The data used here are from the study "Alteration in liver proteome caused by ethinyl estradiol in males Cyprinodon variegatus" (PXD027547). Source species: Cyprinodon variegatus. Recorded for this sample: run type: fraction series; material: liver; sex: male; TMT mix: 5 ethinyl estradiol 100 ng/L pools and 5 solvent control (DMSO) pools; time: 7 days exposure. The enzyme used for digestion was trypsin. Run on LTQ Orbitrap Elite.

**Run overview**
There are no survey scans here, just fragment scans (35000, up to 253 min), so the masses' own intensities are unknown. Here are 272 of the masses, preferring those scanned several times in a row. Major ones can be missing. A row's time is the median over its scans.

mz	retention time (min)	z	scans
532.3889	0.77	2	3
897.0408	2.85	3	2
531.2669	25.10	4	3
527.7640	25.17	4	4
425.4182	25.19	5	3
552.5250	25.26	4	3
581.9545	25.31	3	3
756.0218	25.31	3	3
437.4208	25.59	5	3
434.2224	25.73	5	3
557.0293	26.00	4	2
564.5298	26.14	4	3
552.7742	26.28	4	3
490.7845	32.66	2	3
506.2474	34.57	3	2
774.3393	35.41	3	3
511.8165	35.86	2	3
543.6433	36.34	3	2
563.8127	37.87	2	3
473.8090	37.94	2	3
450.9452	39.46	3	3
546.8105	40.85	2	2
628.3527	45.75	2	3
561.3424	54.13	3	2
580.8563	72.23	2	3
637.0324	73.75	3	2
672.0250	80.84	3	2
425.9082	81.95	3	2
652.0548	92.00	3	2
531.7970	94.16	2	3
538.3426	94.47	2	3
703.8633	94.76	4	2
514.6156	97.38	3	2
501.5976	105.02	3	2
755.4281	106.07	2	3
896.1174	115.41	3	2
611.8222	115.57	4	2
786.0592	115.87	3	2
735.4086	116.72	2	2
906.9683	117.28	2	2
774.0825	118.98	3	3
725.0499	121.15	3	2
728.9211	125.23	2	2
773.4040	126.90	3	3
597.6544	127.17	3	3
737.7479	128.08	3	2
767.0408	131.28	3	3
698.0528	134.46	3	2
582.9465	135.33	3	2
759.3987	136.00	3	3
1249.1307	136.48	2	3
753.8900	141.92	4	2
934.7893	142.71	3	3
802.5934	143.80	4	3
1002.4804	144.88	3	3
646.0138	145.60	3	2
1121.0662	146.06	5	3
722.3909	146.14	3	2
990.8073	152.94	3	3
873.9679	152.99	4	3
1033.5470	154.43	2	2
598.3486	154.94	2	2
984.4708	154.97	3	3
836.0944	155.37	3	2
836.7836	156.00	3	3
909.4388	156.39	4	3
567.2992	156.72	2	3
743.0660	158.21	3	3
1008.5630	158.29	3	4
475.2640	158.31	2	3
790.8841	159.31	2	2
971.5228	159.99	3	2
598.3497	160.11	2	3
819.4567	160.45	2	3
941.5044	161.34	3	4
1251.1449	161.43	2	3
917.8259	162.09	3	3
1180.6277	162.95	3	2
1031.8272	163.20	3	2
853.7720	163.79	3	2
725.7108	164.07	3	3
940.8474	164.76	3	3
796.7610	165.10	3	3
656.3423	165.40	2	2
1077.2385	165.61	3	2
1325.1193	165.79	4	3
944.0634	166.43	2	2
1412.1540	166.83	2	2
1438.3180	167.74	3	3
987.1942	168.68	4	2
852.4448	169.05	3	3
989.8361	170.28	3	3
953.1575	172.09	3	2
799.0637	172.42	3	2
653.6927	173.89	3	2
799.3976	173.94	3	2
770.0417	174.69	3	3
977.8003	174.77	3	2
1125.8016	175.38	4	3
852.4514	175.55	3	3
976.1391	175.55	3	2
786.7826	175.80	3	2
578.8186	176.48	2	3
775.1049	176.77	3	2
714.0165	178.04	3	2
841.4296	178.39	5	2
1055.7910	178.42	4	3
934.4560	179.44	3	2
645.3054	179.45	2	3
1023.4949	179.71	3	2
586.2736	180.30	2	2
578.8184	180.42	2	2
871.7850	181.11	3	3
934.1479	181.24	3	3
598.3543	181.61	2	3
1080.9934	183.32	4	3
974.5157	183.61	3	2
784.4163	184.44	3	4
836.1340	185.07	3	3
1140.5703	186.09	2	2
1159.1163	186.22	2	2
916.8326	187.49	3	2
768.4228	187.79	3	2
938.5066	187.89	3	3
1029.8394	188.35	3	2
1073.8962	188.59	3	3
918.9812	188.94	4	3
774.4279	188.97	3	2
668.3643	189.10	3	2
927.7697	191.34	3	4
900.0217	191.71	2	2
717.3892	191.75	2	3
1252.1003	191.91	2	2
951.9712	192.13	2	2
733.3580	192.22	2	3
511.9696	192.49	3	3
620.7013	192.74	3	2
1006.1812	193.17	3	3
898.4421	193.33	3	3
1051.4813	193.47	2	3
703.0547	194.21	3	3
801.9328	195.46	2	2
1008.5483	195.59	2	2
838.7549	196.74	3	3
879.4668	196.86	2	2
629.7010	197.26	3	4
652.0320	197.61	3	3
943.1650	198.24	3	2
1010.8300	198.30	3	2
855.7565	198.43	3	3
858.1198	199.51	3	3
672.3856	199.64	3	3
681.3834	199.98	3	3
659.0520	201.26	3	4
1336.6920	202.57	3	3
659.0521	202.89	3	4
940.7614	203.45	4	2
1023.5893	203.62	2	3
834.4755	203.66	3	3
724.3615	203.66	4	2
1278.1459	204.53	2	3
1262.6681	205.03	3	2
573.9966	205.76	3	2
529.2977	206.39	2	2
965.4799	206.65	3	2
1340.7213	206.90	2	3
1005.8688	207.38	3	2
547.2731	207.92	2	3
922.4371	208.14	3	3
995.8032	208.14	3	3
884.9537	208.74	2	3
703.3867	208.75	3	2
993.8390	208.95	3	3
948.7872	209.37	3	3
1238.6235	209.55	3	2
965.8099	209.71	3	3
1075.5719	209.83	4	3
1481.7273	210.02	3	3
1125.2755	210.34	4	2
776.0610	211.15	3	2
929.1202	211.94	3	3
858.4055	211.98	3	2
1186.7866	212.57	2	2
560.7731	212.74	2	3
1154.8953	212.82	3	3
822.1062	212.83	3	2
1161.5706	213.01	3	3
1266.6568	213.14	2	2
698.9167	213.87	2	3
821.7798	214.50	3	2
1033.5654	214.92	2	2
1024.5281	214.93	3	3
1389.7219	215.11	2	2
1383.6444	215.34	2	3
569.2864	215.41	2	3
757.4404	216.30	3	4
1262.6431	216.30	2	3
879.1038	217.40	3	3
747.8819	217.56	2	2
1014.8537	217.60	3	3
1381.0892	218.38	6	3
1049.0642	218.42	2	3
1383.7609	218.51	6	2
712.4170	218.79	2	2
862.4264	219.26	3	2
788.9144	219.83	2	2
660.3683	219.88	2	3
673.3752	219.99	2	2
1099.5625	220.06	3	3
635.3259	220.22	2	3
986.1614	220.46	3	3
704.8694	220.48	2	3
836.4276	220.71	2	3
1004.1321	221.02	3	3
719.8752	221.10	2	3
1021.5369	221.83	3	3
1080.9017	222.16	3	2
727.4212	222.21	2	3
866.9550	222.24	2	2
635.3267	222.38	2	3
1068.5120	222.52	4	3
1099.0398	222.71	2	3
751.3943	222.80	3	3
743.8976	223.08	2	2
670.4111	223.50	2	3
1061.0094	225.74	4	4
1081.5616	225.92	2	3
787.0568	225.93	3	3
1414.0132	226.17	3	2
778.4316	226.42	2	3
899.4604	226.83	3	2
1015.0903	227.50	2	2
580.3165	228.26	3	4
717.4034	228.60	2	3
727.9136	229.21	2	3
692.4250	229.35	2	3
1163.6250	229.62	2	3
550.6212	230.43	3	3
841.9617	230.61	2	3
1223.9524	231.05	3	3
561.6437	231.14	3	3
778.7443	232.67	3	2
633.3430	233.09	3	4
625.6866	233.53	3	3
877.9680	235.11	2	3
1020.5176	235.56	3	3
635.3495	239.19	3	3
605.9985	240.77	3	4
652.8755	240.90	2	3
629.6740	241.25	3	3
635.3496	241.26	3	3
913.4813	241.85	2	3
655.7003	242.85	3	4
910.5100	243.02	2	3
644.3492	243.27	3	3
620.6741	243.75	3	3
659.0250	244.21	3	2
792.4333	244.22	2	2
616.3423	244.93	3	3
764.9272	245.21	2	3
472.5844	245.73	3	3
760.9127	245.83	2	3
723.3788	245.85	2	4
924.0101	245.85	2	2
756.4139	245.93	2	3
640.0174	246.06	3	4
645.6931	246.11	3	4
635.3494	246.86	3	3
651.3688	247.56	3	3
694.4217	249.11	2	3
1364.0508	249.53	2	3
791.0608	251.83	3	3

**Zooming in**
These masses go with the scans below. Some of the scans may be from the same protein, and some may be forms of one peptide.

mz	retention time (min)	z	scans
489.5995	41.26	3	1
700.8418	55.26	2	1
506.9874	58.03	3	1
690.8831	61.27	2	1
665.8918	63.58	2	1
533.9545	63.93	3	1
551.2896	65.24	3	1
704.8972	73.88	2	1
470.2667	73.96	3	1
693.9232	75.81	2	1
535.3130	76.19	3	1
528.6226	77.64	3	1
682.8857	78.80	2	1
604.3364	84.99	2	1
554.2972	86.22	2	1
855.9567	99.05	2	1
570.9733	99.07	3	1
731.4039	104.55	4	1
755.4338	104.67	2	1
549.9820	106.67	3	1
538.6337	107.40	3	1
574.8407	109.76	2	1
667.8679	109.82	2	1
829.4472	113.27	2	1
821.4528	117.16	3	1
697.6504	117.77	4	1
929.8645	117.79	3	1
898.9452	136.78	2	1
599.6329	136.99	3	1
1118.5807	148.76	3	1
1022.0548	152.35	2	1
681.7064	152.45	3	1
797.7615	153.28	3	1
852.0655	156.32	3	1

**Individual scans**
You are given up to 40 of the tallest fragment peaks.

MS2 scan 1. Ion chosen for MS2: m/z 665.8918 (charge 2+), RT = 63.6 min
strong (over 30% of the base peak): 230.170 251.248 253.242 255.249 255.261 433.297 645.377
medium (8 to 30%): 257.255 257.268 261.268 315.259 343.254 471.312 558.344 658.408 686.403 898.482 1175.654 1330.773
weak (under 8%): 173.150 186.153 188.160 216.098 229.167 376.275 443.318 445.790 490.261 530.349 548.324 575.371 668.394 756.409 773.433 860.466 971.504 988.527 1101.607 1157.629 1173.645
Annotated peaks:
376.275 y1+ +K(tmt)
433.297 y2+ +G
548.324 y3+ +D
645.377 y4+ +P
773.433 y5+ +Q
860.466 y6+ +S
988.527 y7+ +Q
343.254 b1+ +(tmt)-L
471.312 b2+ +Q
558.344 b3+ +S
686.403 b4+ +Q
898.482 b6+ +PD
756.409 y5-NH3+
971.504 y7-NH3+
668.394 b4-H2O+
315.259 a1+
443.318 a2+
530.349 a3+
658.408 a4+
1330.773 prec+
230.170 whole tag
Suggested sequence: (tmt)-LQSQPDGK(tmt) (prob. 99%)

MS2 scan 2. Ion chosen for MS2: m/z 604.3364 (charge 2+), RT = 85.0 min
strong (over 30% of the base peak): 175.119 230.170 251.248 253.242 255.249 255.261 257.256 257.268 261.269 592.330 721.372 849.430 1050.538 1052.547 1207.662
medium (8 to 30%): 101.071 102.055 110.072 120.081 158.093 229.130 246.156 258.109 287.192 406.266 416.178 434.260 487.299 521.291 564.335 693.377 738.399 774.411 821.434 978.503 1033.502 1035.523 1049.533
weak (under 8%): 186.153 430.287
Annotated peaks:
175.119 y1+ +R
246.156 y2+ +A
487.299 y4+ +QL
774.411 y7+ +SAE
287.192 b1+ +(tmt)-G
434.260 b2+ +F
521.291 b3+ +S
592.330 b4+ +A
721.372 b5+ +E
849.430 b6+ +Q
158.093 y1-NH3+
229.130 y2-NH3+
406.266 a2+
564.335 a4+
693.377 a5+
821.434 a6+
1207.662 prec+
416.178 int SAEQ
101.071 immonium Q
102.055 immonium E
120.081 immonium F
230.170 whole tag
Suggested sequence: (tmt)-GFSAEQLAR (prob. 99%)

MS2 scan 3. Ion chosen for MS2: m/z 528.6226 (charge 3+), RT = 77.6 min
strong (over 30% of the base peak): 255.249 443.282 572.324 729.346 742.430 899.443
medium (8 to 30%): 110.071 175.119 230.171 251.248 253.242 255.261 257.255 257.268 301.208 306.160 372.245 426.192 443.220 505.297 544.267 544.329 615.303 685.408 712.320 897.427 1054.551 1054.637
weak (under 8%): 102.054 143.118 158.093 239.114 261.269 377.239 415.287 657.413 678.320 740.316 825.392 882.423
Annotated peaks:
175.119 y1+ +R
306.160 y2+ +M
443.220 y3+ +H
544.267 y4+ +T
615.303 y5+ +A
729.346 y6+ +N
301.208 b1+ +(tmt)-A
372.245 b2+ +A
443.282 b3+ +A
572.324 b4+ +E
685.408 b5+ +I
742.430 b6+ +G
158.093 y1-NH3+
426.192 y3-NH3+
712.320 y6-NH3+
882.423 y8-NH3+
415.287 a3+
544.329 a4+
657.413 a5+
239.114 int TH
102.054 immonium E
110.071 immonium H
230.171 whole tag
Suggested sequence: (tmt)-AAAEIGINATHMR (prob. 99%)

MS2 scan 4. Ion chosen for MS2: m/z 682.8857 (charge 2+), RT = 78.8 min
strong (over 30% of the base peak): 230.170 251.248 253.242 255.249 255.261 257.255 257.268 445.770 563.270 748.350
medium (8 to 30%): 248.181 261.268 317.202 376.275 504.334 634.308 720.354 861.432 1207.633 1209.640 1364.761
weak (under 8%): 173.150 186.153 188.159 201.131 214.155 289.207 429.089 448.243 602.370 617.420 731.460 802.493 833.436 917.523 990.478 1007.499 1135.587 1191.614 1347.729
Annotated peaks:
376.275 y1+ +K(tmt)
504.334 y2+ +Q
617.420 y3+ +L
731.460 y4+ +N
802.493 y5+ +A
917.523 y6+ +D
317.202 b1+ +(tmt)-S
448.243 b2+ +M
563.270 b3+ +D
634.308 b4+ +A
748.350 b5+ +N
861.432 b6+ +L
289.207 a1+
720.354 a5+
833.436 a6+
1364.761 prec+
230.170 whole tag
Suggested sequence: (tmt)-SMDANLQK(tmt) (prob. 99%)

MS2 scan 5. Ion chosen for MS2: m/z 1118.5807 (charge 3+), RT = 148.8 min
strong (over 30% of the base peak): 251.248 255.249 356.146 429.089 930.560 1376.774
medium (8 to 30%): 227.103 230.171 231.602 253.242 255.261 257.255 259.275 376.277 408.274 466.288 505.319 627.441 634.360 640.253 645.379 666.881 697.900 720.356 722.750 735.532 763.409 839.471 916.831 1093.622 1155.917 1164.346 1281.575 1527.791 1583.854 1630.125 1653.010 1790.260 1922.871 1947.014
Annotated peaks:
376.277 y1+ +K(tmt)
505.319 y2+ +E
634.360 y3+ +E
763.409 y4+ +E
1281.575 y9+
408.274 b3++ +(tmt)-K(tmt)LD
930.560 b4+ +D
1093.622 b5+ +Y
697.900 b8++ +LTS
645.379 b7-H2O++
1376.774 b8-H2O+
356.146 int PEE
230.171 whole tag
Suggested sequence: (tmt)-K(tmt)LDDYLTSPLPEEIDANSMEEEK(tmt) (prob. 90%)

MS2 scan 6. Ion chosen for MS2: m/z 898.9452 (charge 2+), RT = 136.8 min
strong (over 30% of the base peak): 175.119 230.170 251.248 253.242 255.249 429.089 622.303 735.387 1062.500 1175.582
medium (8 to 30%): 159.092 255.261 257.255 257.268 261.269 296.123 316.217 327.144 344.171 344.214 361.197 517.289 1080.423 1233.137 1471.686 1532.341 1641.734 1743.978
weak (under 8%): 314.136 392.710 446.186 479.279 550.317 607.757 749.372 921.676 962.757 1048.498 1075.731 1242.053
Annotated peaks:
175.119 y1+ +R
361.197 y2+ +W
517.289 y4+ +GV
749.372 y6+ +MT
1062.500 y9+ +PSE
1175.582 y10+ +I
344.214 b1+ +(tmt)-N
622.303 b3+ +YD
735.387 b4+ +I
1048.498 b7+ +PSE
344.171 y2-NH3+
316.217 a1+
479.279 a2+
296.123 int PSE-H2O
314.136 int PSE
159.092 immonium W
230.170 whole tag
Suggested sequence: (tmt)-NYDIPSEMTGVWR (prob. 99%)

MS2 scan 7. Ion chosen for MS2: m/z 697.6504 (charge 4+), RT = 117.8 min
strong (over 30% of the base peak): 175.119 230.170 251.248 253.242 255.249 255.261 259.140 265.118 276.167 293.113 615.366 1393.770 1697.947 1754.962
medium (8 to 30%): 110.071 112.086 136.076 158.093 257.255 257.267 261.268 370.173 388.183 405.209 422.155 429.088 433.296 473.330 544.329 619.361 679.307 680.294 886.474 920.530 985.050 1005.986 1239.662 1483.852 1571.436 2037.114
Annotated peaks:
433.296 y2+ +GK(tmt)
619.361 y4+ +N(deam)A
920.530 y7+ +TSI
544.329 b3+ +(tmt)-VTN
615.366 b4+ +A
1483.852 b10+
1697.947 b12+ +VD
1754.962 b13+ +G
985.050 b15++ +LT
230.170 whole tag
Suggested sequence: (tmt)-VTNAVAPEK(tmt)DVDGLTSIN(deam)AGK(tmt) (prob. 40%)

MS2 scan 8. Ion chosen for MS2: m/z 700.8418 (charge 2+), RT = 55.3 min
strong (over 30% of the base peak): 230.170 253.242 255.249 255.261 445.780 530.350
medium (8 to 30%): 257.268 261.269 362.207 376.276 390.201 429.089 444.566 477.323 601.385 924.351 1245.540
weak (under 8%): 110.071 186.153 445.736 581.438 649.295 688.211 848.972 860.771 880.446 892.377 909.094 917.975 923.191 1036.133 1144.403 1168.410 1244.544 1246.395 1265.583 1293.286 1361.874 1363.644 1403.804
Annotated peaks:
376.276 y1+ +K(tmt)
477.323 y2+ +T
880.446 y5+ +QC(cam)D
390.201 b1+ +(tmt)-C(cam)
649.295 b3+ +MQ
924.351 b5+ +C(cam)D
362.207 a1+
230.170 whole tag
Suggested sequence: (tmt)-C(cam)MQC(cam)DTK(tmt) (prob. 70%)

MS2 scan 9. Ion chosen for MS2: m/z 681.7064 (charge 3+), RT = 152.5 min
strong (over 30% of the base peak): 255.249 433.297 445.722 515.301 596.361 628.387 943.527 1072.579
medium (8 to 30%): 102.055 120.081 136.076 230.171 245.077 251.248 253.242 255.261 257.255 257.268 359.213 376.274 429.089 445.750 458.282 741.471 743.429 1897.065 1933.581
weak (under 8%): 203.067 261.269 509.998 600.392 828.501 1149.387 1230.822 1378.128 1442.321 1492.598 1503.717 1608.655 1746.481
Annotated peaks:
376.274 y1+ +K(tmt)
433.297 y2+ +G
596.361 y3+ +Y
743.429 y4+ +F
359.213 b1+ +(tmt)-E
458.282 b2+ +V
515.301 b3+ +G
628.387 b4+ +L
741.471 b5+ +L
828.501 b6+ +S
943.527 b7+ +D
1072.579 b8+ +E
600.392 a4+
203.067 int SD
245.077 int DE
102.055 immonium E
120.081 immonium F
136.076 immonium Y
230.171 whole tag
Suggested sequence: (tmt)-EVGLLSDEVEFYGK(tmt) (prob. 99%)

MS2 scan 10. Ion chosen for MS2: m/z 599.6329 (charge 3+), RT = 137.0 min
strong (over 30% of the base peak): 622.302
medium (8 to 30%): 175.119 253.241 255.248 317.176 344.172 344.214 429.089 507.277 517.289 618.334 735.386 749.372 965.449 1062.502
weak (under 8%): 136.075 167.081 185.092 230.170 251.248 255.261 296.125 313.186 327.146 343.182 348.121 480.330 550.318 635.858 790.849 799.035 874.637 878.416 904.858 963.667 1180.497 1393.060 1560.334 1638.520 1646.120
The same neutral mass as scan 6, at another charge and at about the same time. Recurring here: that scan's b1+, b3+, b4+, y1+, y4+, y6+ and y9+.
Annotated peaks:
175.119 y1+ +R
517.289 y4+ +GVW
618.334 y5+ +T
749.372 y6+ +M
878.416 y7+ +E
965.449 y8+ +S
1062.502 y9+ +P
344.214 b1+ +(tmt)-N
507.277 b2+ +Y
622.302 b3+ +D
735.386 b4+ +I
344.172 y2-NH3+
167.081 int PS-H2O
185.092 int PS
348.121 int SEM
136.075 immonium Y
230.170 whole tag
Suggested sequence: (tmt)-NYDIPSEMTGVWR (prob. 99%)

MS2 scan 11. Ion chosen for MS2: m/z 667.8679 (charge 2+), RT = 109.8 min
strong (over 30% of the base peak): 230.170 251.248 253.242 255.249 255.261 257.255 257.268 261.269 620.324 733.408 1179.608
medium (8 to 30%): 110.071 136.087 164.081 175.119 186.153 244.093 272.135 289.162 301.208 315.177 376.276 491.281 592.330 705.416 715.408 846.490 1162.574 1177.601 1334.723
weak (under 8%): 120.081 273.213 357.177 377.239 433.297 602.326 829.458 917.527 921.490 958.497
Annotated peaks:
175.119 y1+ +R
289.162 y2+ +N
602.326 y5+ +LAE
715.408 y6+ +I
958.497 y8+ +NE
377.239 b1+ +(tmt)-F
491.281 b2+ +N
620.324 b3+ +E
733.408 b4+ +I
846.490 b5+ +L
917.527 b6+ +A
272.135 y2-NH3+
829.458 b5-NH3+
592.330 a3+
705.416 a4+
1334.723 prec+
357.177 int NEI
120.081 immonium F
230.170 whole tag
Suggested sequence: (tmt)-FNEILAENR (prob. 99%)

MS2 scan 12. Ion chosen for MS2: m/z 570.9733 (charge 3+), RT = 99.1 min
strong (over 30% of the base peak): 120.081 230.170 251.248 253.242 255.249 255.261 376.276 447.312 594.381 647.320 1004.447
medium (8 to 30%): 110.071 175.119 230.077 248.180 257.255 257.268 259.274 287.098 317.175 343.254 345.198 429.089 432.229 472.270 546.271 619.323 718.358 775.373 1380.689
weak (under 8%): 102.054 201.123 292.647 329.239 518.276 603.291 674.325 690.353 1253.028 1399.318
Annotated peaks:
376.276 y1+ +K(tmt)
447.312 y2+ +A
594.381 y3+ +F
345.198 b1+ +(tmt)-D
432.229 b2+ +S
546.271 b3+ +N
647.320 b4+ +T
718.358 b5+ +A
775.373 b6+ +G
1004.447 b8+ +ND
518.276 a3+
619.323 a4+
230.077 int ND
287.098 int GND
120.081 immonium F
230.170 whole tag
Suggested sequence: (tmt)-DSNTAGNDIFAK(tmt) (prob. 99%)

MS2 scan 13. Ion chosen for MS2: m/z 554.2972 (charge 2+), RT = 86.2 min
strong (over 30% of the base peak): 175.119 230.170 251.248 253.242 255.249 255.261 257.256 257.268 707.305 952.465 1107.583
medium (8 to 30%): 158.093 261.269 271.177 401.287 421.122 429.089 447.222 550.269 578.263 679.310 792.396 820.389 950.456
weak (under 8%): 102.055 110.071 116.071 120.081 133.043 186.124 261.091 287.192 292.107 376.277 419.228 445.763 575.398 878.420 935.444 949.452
Annotated peaks:
175.119 y1+ +R
401.287 y3+ +LI
287.192 b1+ +(tmt)-G
447.222 b2+ +C(cam)
578.263 b3+ +M
707.305 b4+ +E
820.389 b5+ +L
158.093 y1-NH3+
271.177 y2-NH3+
419.228 a2+
550.269 a3+
679.310 a4+
792.396 a5+
1107.583 prec+
421.122 int C(cam)ME
102.055 immonium E
133.043 immonium C(cam)
230.170 whole tag
Suggested sequence: (tmt)-GC(cam)MELIR (prob. 99%)

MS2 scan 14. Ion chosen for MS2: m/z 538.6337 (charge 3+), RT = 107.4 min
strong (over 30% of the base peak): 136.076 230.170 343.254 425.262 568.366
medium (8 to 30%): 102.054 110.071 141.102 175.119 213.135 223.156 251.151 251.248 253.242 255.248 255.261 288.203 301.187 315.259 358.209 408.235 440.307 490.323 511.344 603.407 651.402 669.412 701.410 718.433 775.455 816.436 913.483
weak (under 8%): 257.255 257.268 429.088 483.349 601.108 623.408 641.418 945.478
Annotated peaks:
175.119 y1+ +R
288.203 y2+ +I
425.262 y3+ +H
213.135 y3++
701.410 y5+ +YI
816.436 y6+ +D
945.478 y7+ +E
343.254 b1+ +(tmt)-L
440.307 b2+ +P
511.344 b3+ +A
568.366 b4+ +G
669.412 b5+ +T
913.483 b7+ +ED
408.235 y3-NH3+
651.402 b5-H2O+
315.259 a1+
483.349 a3+
641.418 a5+
223.156 int IH-CO
251.151 int IH
102.054 immonium E
110.071 immonium H
136.076 immonium Y
230.170 whole tag
Suggested sequence: (tmt)-LPAGTEDYIHIR (prob. 99%)

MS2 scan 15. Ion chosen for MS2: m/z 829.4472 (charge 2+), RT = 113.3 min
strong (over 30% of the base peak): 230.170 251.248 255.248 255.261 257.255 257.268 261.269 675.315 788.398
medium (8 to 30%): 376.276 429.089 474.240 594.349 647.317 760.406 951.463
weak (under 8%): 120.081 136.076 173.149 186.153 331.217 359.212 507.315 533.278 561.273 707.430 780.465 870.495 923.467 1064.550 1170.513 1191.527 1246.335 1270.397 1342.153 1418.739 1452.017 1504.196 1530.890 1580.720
Annotated peaks:
376.276 y1+ +K(tmt)
507.315 y2+ +M
594.349 y3+ +S
707.430 y4+ +I
870.495 y5+ +Y
359.212 b1+ +(tmt)-E
474.240 b2+ +D
561.273 b3+ +S
675.315 b4+ +N
788.398 b5+ +L
951.463 b6+ +Y
1064.550 b7+ +I
331.217 a1+
533.278 a3+
647.317 a4+
760.406 a5+
923.467 a6+
136.076 immonium Y
230.170 whole tag
Suggested sequence: (tmt)-EDSNLYISMK(tmt) (prob. 99%)

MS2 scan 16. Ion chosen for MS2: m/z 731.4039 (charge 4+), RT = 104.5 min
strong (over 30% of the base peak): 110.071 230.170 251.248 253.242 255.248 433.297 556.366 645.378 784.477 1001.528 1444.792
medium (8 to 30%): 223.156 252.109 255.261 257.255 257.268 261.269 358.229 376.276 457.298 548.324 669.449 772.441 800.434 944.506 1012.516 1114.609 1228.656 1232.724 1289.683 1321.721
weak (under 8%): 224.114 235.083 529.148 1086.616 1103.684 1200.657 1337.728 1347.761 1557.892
Annotated peaks:
376.276 y1+ +K(tmt)
433.297 y2+ +G
548.324 y3+ +N(deam)
645.378 y4+ +P
1103.684 y6+ +TK(tmt)
1232.724 y7+ +E
1347.761 y8+ +D
1557.892 y10+ +IP
358.229 b2+ +(tmt)-GA
457.298 b3+ +V
556.366 b4+ +V
669.449 b5+ +I
784.477 b6+ +D
944.506 b7+ +C(cam)
1001.528 b8+ +G
1114.609 b9+ +I
1228.656 b10+ +N
1086.616 a9+
1200.657 a10+
224.114 int NH-CO
252.109 int NH
800.434 int PDETK(tmt)
110.071 immonium H
230.170 whole tag
Suggested sequence: (tmt)-GAVVIDC(cam)GINHIPDETK(tmt)PN(deam)GK(tmt) (prob. 99%)

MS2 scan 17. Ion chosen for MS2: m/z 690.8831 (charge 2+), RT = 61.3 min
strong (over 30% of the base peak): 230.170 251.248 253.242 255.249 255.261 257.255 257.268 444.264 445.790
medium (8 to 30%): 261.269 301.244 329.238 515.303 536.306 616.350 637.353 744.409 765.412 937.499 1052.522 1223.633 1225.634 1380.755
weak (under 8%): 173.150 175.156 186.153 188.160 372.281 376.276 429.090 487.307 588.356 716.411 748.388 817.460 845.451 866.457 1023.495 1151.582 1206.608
Annotated peaks:
376.276 y1+ +K(tmt)
536.306 y2+ +C(cam)
637.353 y3+ +T
765.412 y4+ +Q
866.457 y5+ +T
937.499 y6+ +A
1052.522 y7+ +D
329.238 b1+ +(tmt)-V
444.264 b2+ +D
515.303 b3+ +A
616.350 b4+ +T
744.409 b5+ +Q
845.451 b6+ +T
748.388 y4-NH3+
301.244 a1+
487.307 a3+
588.356 a4+
716.411 a5+
817.460 a6+
1380.755 prec+
230.170 whole tag
Suggested sequence: (tmt)-VDATQTC(cam)K(tmt) (prob. 99%)

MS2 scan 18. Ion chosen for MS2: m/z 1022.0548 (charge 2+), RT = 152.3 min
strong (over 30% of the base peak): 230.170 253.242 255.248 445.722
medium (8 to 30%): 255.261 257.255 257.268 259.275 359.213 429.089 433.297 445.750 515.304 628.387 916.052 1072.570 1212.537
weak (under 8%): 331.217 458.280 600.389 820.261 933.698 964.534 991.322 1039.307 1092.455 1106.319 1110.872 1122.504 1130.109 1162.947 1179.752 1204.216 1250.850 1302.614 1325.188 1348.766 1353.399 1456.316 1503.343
The same neutral mass as scan 9, in a different charge state and at about the same time. The peaks in common include scan 9's b1+, b2+, b3+, b4+, b8+ and y2+.
Annotated peaks:
433.297 y2+ +GK(tmt)
359.213 b1+ +(tmt)-E
458.280 b2+ +V
515.304 b3+ +G
628.387 b4+ +L
1072.570 b8+
331.217 a1+
600.389 a4+
230.170 whole tag
Suggested sequence: (tmt)-EVGLLSDEVEFYGK(tmt) (prob. 90%)

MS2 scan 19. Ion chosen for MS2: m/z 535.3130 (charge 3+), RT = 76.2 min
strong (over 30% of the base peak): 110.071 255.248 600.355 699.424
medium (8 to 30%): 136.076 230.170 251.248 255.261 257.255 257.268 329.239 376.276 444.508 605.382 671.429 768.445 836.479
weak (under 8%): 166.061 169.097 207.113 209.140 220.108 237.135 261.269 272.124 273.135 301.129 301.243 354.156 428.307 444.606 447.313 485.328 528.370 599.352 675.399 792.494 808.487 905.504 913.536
Annotated peaks:
376.276 y1+ +K(tmt)
447.313 y2+ +A
605.382 y4+ +AS
768.445 y5+ +Y
905.504 y6+ +H
329.239 b1+ +(tmt)-V
428.307 b2+ +V
485.328 b3+ +G
600.355 b4+ +D
699.424 b5+ +V
836.479 b6+ +H
301.243 a1+
671.429 a5+
808.487 a6+
209.140 int VH-CO
237.135 int VH
272.124 int VGD
273.135 int HY-CO
301.129 int HY
110.071 immonium H
136.076 immonium Y
230.170 whole tag
Suggested sequence: (tmt)-VVGDVHYASAK(tmt) (prob. 99%)

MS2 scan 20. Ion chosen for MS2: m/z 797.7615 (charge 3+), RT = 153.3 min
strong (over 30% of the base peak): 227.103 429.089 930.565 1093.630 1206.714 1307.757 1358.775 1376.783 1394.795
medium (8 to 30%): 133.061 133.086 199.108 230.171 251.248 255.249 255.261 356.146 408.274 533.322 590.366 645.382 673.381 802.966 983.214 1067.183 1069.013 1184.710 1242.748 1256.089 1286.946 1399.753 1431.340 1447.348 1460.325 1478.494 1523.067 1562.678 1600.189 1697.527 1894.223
Compared with scan 5, the neutral mass is about 962.46 Da lighter. Shared peaks include scan 5's b3++, b4+ and b5+.
Annotated peaks:
133.061 y1+ +N
408.274 b3++ +(tmt)-K(tmt)LD
930.565 b4+ +D
1093.630 b5+ +Y
1206.714 b6+ +L
1307.757 b7+ +T
1394.795 b8+ +S
802.966 b10++ +PL
645.382 b7-H2O++
1376.783 b8-H2O+
199.108 int PE-CO
227.103 int PE
356.146 int PEE
230.171 whole tag
Suggested sequence: (tmt)-K(tmt)LDDYLTSPLPEEIDAN (prob. 99%)

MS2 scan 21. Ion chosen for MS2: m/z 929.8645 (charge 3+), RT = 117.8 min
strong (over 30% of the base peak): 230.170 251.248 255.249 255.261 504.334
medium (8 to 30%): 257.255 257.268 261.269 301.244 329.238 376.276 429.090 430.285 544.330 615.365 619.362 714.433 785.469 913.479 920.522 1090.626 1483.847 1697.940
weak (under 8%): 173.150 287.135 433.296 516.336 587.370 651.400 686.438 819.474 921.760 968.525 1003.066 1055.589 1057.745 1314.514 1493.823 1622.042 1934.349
Annotated peaks:
376.276 y1+ +K(tmt)
433.296 y2+ +G
504.334 y3+ +A
619.362 y4+ +N(deam)
819.474 y6+ +SI
920.522 y7+ +T
1090.626 y9+ +GL
329.238 b1+ +(tmt)-V
430.285 b2+ +T
544.330 b3+ +N
615.365 b4+ +A
714.433 b5+ +V
785.469 b6+ +A
1483.847 b10+
1697.940 b12+ +VD
301.244 a1+
516.336 a3+
587.370 a4+
686.438 a5+
287.135 int TNA
913.479 int PEK(tmt)DVD
230.170 whole tag
Suggested sequence: (tmt)-VTNAVAPEK(tmt)DVDGLTSIN(deam)AGK(tmt) (prob. 99%)

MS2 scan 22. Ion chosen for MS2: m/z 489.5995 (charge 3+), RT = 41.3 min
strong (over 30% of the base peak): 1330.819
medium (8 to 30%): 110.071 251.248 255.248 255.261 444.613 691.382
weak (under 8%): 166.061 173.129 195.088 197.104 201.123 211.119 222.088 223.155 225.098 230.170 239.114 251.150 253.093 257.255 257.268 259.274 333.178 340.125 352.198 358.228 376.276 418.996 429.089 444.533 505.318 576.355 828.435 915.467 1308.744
Annotated peaks:
376.276 y1+ +K(tmt)
505.318 y2+ +E
576.355 y3+ +A
691.382 y4+ +D
828.435 y5+ +H
915.467 y6+ +S
239.114 b2+ +TH
352.198 b3+ +L
211.119 a2+
340.125 int SHD
110.071 immonium H
230.170 whole tag
Suggested sequence: THLSLSHDAEK(tmt) (prob. 99%)

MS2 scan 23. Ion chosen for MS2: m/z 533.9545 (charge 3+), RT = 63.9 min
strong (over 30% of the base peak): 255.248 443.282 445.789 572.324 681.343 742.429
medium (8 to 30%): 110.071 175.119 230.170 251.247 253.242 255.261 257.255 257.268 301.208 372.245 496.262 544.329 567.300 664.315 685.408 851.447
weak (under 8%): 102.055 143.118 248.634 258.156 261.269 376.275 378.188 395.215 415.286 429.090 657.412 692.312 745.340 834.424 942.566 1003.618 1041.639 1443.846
Against scan 3, the neutral mass is about 16.00 Da heavier. Recurring here: that scan's b1+, b2+, b3+, b4+, b5+, b6+ and y1+. Moved by the same mass: that scan's y6+ to 745.340.
Annotated peaks:
175.119 y1+ +R
745.340 y6+
301.208 b1+ +(tmt)-A
372.245 b2+ +A
443.282 b3+ +A
572.324 b4+ +E
685.408 b5+ +I
742.429 b6+ +G
258.156 y2-CH4SO+
395.215 y3-CH4SO+
496.262 y4-CH4SO+
567.300 y5-CH4SO+
681.343 y6-CH4SO+
851.447 y8-CH4SO+
415.286 a3+
544.329 a4+
657.412 a5+
102.055 immonium E
110.071 immonium H
230.170 whole tag
Suggested sequence: (tmt)-AAAEIGINATHM(ox)R (prob. 99%)

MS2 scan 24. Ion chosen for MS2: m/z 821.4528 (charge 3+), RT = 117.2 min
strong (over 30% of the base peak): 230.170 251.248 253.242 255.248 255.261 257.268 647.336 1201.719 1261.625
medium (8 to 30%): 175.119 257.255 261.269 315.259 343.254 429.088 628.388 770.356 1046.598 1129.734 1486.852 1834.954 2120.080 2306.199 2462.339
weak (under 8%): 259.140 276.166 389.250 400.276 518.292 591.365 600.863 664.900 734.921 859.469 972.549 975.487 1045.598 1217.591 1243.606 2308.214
Annotated peaks:
175.119 y1+ +R
276.166 y2+ +T
389.250 y3+ +I
518.292 y4+ +E
647.336 y5+ +E
1261.625 y11+
1834.954 y14+ +K(tmt)TD
2120.080 y17+ +GID
343.254 b1+ +(tmt)-L
400.276 b2+ +G
628.388 b4+ +ID
1201.719 b7+ +K(tmt)TD
1486.852 b10+ +PST
259.140 y2-NH3+
1243.606 y11-H2O+
734.921 b10-H2O++
315.259 a1+
2462.339 prec+
230.170 whole tag
Suggested sequence: (tmt)-LGIDK(tmt)TDPSTLTDEEITR (prob. 99%)

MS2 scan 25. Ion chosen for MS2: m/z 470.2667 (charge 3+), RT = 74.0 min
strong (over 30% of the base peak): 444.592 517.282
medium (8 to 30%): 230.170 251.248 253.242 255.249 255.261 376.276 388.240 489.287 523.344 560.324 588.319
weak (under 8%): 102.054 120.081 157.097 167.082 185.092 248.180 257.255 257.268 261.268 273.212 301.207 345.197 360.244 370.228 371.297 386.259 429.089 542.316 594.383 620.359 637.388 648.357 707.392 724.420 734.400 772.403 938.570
Annotated peaks:
376.276 y1+ +K(tmt)
523.344 y2+ +F
637.388 y3+ +N
724.420 y4+ +S
301.207 b1+ +(tmt)-A
388.240 b2+ +S
517.282 b3+ +E
588.319 b4+ +A
772.403 b6+ +PS
620.359 y3-NH3+
707.392 y4-NH3+
370.228 b2-H2O+
273.212 a1+
360.244 a2+
489.287 a3+
560.324 a4+
157.097 int PS-CO
167.082 int PS-H2O
185.092 int PS
102.054 immonium E
120.081 immonium F
230.170 whole tag
Suggested sequence: (tmt)-ASEAPSNFK(tmt) (prob. 99%)

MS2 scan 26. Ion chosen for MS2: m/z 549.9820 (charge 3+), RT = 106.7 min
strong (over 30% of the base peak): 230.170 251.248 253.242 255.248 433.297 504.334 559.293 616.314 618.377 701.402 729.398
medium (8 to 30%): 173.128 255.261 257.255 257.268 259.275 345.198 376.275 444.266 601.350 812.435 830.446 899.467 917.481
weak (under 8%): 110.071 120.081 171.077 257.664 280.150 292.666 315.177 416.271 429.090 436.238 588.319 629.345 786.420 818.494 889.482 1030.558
Relative to scan 21, the neutral mass is about 1139.65 Da lighter. Shared peaks include that scan's y1+, y2+ and y3+.
Annotated peaks:
376.275 y1+ +K(tmt)
433.297 y2+ +G
504.334 y3+ +A
618.377 y4+ +N
818.494 y6+ +SI
345.198 b1+ +(tmt)-D
444.266 b2+ +V
559.293 b3+ +D
616.314 b4+ +G
729.398 b5+ +L
830.446 b6+ +T
917.481 b7+ +S
1030.558 b8+ +I
601.350 y4-NH3+
812.435 b6-H2O+
899.467 b7-H2O+
416.271 a2+
588.319 a4+
701.402 a5+
889.482 a7+
230.170 whole tag
Suggested sequence: (tmt)-DVDGLTSINAGK(tmt) (prob. 99%)

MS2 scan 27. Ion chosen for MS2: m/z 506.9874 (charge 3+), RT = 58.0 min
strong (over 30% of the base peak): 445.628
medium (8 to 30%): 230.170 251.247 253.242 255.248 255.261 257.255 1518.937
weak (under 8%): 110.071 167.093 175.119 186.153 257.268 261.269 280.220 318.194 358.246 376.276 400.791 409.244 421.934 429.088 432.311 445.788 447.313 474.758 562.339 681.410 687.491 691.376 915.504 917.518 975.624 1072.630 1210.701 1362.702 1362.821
Annotated peaks:
376.276 y1+ +K(tmt)
447.313 y2+ +A
562.339 y3+ +N(deam)
691.376 y4+ +E
358.246 b2++ +(tmt)-K(tmt)Q
1072.630 b5+ +IEN(deam)
915.504 y6-NH3+
687.491 a2+
1518.937 prec+
230.170 whole tag
Suggested sequence: (tmt)-K(tmt)QIEN(deam)AK(tmt) (prob. 90%)

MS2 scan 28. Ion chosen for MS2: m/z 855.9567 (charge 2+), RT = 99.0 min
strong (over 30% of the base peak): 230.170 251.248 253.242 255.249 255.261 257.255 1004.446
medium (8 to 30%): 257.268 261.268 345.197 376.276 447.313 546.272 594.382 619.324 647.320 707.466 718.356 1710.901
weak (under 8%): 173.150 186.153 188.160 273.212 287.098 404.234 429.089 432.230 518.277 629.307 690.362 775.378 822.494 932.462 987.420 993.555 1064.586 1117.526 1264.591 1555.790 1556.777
Same neutral mass as scan 12, at another charge and at about the same time. Shared peaks include that scan's b3+, b4+, b5+, b6+, b8+, y1+, y2+ and y3+.
Annotated peaks:
376.276 y1+ +K(tmt)
447.313 y2+ +A
594.382 y3+ +F
707.466 y4+ +I
822.494 y5+ +D
993.555 y7+ +GN
1064.586 y8+ +A
345.197 b1+ +(tmt)-D
432.230 b2+ +S
546.272 b3+ +N
647.320 b4+ +T
718.356 b5+ +A
775.378 b6+ +G
1004.446 b8+ +ND
1117.526 b9+ +I
1264.591 b10+ +F
629.307 b4-H2O+
987.420 b8-NH3+
404.234 a2+
518.277 a3+
619.324 a4+
690.362 a5+
1710.901 prec+
287.098 int GND
230.170 whole tag
Suggested sequence: (tmt)-DSNTAGNDIFAK(tmt) (prob. 99%)

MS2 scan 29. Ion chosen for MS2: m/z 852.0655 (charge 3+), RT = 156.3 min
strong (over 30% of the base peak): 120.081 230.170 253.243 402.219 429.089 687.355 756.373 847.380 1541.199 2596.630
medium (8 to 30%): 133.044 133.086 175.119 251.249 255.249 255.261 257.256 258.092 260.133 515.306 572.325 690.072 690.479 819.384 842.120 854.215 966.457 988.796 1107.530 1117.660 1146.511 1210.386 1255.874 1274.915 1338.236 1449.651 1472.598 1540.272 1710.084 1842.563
Annotated peaks:
175.119 y1+ +R
402.219 b2+ +(tmt)-GD
515.306 b3+ +L
572.325 b4+ +G
687.355 b5+ +D
847.380 b6+ +C(cam)
1107.530 b8+ +FI
819.384 a6+
120.081 immonium F
133.044 immonium C(cam)
230.170 whole tag
Suggested sequence: (tmt)-GDLGDC(cam)FIPC(cam)TPNGC(cam)MELIR (prob. 90%)

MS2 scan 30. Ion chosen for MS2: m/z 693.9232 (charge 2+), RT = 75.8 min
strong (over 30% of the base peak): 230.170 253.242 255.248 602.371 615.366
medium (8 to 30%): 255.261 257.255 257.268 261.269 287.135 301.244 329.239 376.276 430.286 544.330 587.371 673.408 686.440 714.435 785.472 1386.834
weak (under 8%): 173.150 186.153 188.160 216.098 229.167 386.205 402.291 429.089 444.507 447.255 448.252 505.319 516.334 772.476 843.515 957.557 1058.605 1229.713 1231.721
Against scan 21, this peptide measures about 1400.74 Da lighter. Shared peaks include scan 21's b1+, b2+, b3+, b4+, b5+, b6+ and y1+.
Annotated peaks:
376.276 y1+ +K(tmt)
505.319 y2+ +E
602.371 y3+ +P
673.408 y4+ +A
772.476 y5+ +V
843.515 y6+ +A
957.557 y7+ +N
1058.605 y8+ +T
329.239 b1+ +(tmt)-V
430.286 b2+ +T
544.330 b3+ +N
615.366 b4+ +A
714.435 b5+ +V
785.472 b6+ +A
301.244 a1+
402.291 a2+
516.334 a3+
587.371 a4+
686.440 a5+
1386.834 prec+
287.135 int TNA
386.205 int TNAV
230.170 whole tag
Suggested sequence: (tmt)-VTNAVAPEK(tmt) (prob. 99%)

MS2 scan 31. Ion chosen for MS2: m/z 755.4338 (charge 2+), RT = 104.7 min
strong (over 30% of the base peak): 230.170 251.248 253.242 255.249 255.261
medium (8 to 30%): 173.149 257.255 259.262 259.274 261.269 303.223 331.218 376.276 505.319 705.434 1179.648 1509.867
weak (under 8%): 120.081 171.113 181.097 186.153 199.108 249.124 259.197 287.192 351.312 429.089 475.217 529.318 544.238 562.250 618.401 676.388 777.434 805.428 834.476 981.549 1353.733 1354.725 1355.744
Annotated peaks:
376.276 y1+ +K(tmt)
505.319 y2+ +E
618.401 y3+ +I
705.434 y4+ +S
834.476 y5+ +E
981.549 y6+ +F
1179.648 y8+ +PT
331.218 b1+ +(tmt)-T
529.318 b3+ +PT
676.388 b4+ +F
805.428 b5+ +E
303.223 a1+
777.434 a5+
475.217 int PTFE
562.250 int PTFES
120.081 immonium F
230.170 whole tag
Suggested sequence: (tmt)-TPTFESIEK(tmt) (prob. 99%)

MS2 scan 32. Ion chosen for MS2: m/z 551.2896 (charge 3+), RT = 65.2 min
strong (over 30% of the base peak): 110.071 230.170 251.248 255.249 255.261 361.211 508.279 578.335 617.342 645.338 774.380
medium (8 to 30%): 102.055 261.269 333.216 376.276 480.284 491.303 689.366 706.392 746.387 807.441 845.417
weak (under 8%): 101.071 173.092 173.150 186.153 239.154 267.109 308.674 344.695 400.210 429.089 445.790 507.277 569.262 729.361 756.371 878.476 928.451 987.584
Annotated peaks:
376.276 y1+ +K(tmt)
491.303 y2+ +D
578.335 y3+ +S
706.392 y4+ +Q
807.441 y5+ +T
878.476 y6+ +A
361.211 b1+ +(tmt)-M
508.279 b2+ +F
645.338 b3+ +H
774.380 b4+ +E
845.417 b5+ +A
689.366 y4-NH3+
344.695 y4-H2O++
756.371 b4-H2O+
928.451 b6-H2O+
333.216 a1+
480.284 a2+
617.342 a3+
746.387 a4+
173.092 int AT
267.109 int HE
101.071 immonium Q
102.055 immonium E
110.071 immonium H
230.170 whole tag
Suggested sequence: (tmt)-MFHEATQSDK(tmt) (prob. 99%)

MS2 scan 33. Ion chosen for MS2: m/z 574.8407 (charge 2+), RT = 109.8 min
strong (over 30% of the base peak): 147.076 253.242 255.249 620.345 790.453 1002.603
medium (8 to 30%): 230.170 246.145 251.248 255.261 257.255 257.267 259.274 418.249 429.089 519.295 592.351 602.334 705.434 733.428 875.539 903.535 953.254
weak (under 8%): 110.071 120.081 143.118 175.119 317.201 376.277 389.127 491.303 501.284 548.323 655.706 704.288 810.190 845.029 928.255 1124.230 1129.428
Annotated peaks:
147.076 y1+ +Q
246.145 y2+ +V
317.201 b1+ +(tmt)-S
418.249 b2+ +T
519.295 b3+ +T
620.345 b4+ +T
733.428 b5+ +I
790.453 b6+ +G
903.535 b7+ +L
1002.603 b8+ +V
501.284 b3-H2O+
602.334 b4-H2O+
491.303 a3+
592.351 a4+
705.434 a5+
875.539 a7+
230.170 whole tag
Suggested sequence: (tmt)-STTTIGLVQ (prob. 99%)

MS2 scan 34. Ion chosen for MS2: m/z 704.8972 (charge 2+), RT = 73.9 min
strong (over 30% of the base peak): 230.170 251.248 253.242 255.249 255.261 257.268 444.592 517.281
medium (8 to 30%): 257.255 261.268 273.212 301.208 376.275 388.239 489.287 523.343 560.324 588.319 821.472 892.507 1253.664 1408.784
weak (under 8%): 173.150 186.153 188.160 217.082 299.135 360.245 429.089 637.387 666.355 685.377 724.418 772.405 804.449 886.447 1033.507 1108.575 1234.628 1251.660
The same neutral mass as scan 25, at another charge and at about the same time. Recurring here: that scan's b2+, b3+, b4+, b6+, y1+, y2+, y3+ and y4+.
Annotated peaks:
376.275 y1+ +K(tmt)
523.343 y2+ +F
637.387 y3+ +N
724.418 y4+ +S
821.472 y5+ +P
892.507 y6+ +A
1108.575 y8+ +SE
301.208 b1+ +(tmt)-A
388.239 b2+ +S
517.281 b3+ +E
588.319 b4+ +A
685.377 b5+ +P
772.405 b6+ +S
886.447 b7+ +N
1033.507 b8+ +F
804.449 y5-NH3+
273.212 a1+
360.245 a2+
489.287 a3+
560.324 a4+
1408.784 prec+
299.135 int PSN
230.170 whole tag
Suggested sequence: (tmt)-ASEAPSNFK(tmt) (prob. 99%)

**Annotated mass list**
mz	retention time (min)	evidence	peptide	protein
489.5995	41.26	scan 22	THLSLSHDAEK(tmt)	C-1-tetrahydrofolate synthase, cytoplasmic (A0A3Q2CY29)
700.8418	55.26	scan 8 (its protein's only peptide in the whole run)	(tmt)-C(cam)MQC(cam)DTK(tmt) (uncertain)	Zinc finger, FYVE domain containing 21 (A0A3Q2D9J5), if the peptide is right (rests on one peptide)
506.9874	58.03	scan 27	(tmt)-K(tmt)QIEN(deam)AK(tmt)	C-1-tetrahydrofolate synthase, cytoplasmic (A0A3Q2CY29)
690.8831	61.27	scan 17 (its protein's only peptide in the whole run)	(tmt)-VDATQTC(cam)K(tmt)	Protein MIX23 (A0A3Q2DV27) (rests on one peptide)
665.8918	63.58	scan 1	(tmt)-LQSQPDGK(tmt)	C-1-tetrahydrofolate synthase, cytoplasmic (A0A3Q2CY29)
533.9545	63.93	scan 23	(tmt)-AAAEIGINATHM(ox)R	C-1-tetrahydrofolate synthase, cytoplasmic (A0A3Q2CY29)
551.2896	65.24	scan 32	(tmt)-MFHEATQSDK(tmt)	C-1-tetrahydrofolate synthase, cytoplasmic (A0A3Q2CY29)
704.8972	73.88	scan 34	(tmt)-ASEAPSNFK(tmt)	C-1-tetrahydrofolate synthase, cytoplasmic (A0A3Q2CY29)
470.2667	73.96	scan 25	(tmt)-ASEAPSNFK(tmt)	C-1-tetrahydrofolate synthase, cytoplasmic (A0A3Q2CY29)
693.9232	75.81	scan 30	(tmt)-VTNAVAPEK(tmt)	C-1-tetrahydrofolate synthase, cytoplasmic (A0A3Q2CY29)
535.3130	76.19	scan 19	(tmt)-VVGDVHYASAK(tmt)	C-1-tetrahydrofolate synthase, cytoplasmic (A0A3Q2CY29)
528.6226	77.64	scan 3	(tmt)-AAAEIGINATHMR	C-1-tetrahydrofolate synthase, cytoplasmic (A0A3Q2CY29)
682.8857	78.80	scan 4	(tmt)-SMDANLQK(tmt)	Plasminogen receptor, C-terminal lysine transmembrane protein (A0A3Q2CWQ9)
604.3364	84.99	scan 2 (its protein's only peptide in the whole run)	(tmt)-GFSAEQLAR	Dolichyl-diphosphooligosaccharide--protein glycosyltransferase subunit MAGT1 (A0A3Q2EEY8) (rests on one peptide)
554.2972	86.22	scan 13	(tmt)-GC(cam)MELIR	C-1-tetrahydrofolate synthase, cytoplasmic (A0A3Q2CY29)
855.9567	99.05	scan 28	(tmt)-DSNTAGNDIFAK(tmt)	Chloride intracellular channel protein (A0A3Q2FUC2)
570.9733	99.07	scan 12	(tmt)-DSNTAGNDIFAK(tmt)	Chloride intracellular channel protein (A0A3Q2FUC2)
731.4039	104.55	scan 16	(tmt)-GAVVIDC(cam)GINHIPDETK(tmt)PN(deam)GK(tmt)	C-1-tetrahydrofolate synthase, cytoplasmic (A0A3Q2CY29)
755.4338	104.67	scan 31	(tmt)-TPTFESIEK(tmt)	Plasminogen receptor, C-terminal lysine transmembrane protein (A0A3Q2CWQ9)
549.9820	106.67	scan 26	(tmt)-DVDGLTSINAGK(tmt)	C-1-tetrahydrofolate synthase, cytoplasmic (A0A3Q2CY29)
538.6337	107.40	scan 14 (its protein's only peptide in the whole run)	(tmt)-LPAGTEDYIHIR	Eukaryotic translation initiation factor 1 (A0A3Q2D289) (rests on one peptide)
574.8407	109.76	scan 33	(tmt)-STTTIGLVQ	C-1-tetrahydrofolate synthase, cytoplasmic (A0A3Q2CY29)
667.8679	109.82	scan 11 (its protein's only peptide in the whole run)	(tmt)-FNEILAENR	COQ7 (rests on one peptide)
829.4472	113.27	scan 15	(tmt)-EDSNLYISMK(tmt)	C-1-tetrahydrofolate synthase, cytoplasmic (A0A3Q2CY29)
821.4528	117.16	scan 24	(tmt)-LGIDK(tmt)TDPSTLTDEEITR	C-1-tetrahydrofolate synthase, cytoplasmic (A0A3Q2CY29)
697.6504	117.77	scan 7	(tmt)-VTNAVAPEK(tmt)DVDGLTSIN(deam)AGK(tmt) (only a guess)	C-1-tetrahydrofolate synthase, cytoplasmic (A0A3Q2CY29), if the peptide is right
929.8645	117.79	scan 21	(tmt)-VTNAVAPEK(tmt)DVDGLTSIN(deam)AGK(tmt)	C-1-tetrahydrofolate synthase, cytoplasmic (A0A3Q2CY29)
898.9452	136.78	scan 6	(tmt)-NYDIPSEMTGVWR	Chloride intracellular channel protein (A0A3Q2FUC2)
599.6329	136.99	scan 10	(tmt)-NYDIPSEMTGVWR	Chloride intracellular channel protein (A0A3Q2FUC2)
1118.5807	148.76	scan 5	(tmt)-K(tmt)LDDYLTSPLPEEIDANSMEEEK(tmt)	Chloride intracellular channel protein (A0A3Q2FUC2)
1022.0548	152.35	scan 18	(tmt)-EVGLLSDEVEFYGK(tmt)	C-1-tetrahydrofolate synthase, cytoplasmic (A0A3Q2CY29)
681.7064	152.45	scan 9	(tmt)-EVGLLSDEVEFYGK(tmt)	C-1-tetrahydrofolate synthase, cytoplasmic (A0A3Q2CY29)
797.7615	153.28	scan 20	(tmt)-K(tmt)LDDYLTSPLPEEIDAN	Chloride intracellular channel protein (A0A3Q2FUC2)
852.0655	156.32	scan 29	(tmt)-GDLGDC(cam)FIPC(cam)TPNGC(cam)MELIR	C-1-tetrahydrofolate synthase, cytoplasmic (A0A3Q2CY29)

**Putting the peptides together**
- Scans 1, 3, 9, 13, 15, 16, 18, 19, 21, 22, 23, 24, 25, 26, 27, 29, 30, 32, 33 and 34: 17 peptides of C-1-tetrahydrofolate synthase, cytoplasmic (A0A3Q2CY29). These scans cover residues 46-55, 58-70, 113-133, 137-156, 229-249, 251-261, 336-349, 362-369, 386-394, 463-472, 499-516, 739-745, 804-812 and 866-876 of its 934 residues. Scan 7 may belong here too.
- Scans 4 and 31: 2 peptides of Plasminogen receptor, C-terminal lysine transmembrane protein (A0A3Q2CWQ9). These scans cover residues 8-15 and 127-135 of its 149 residues.
- Scans 5, 6, 10, 12, 20 and 28: 4 peptides of Chloride intracellular channel protein (A0A3Q2FUC2). These scans cover residues 279-290, 316-338 and 373-385 of its 419 residues.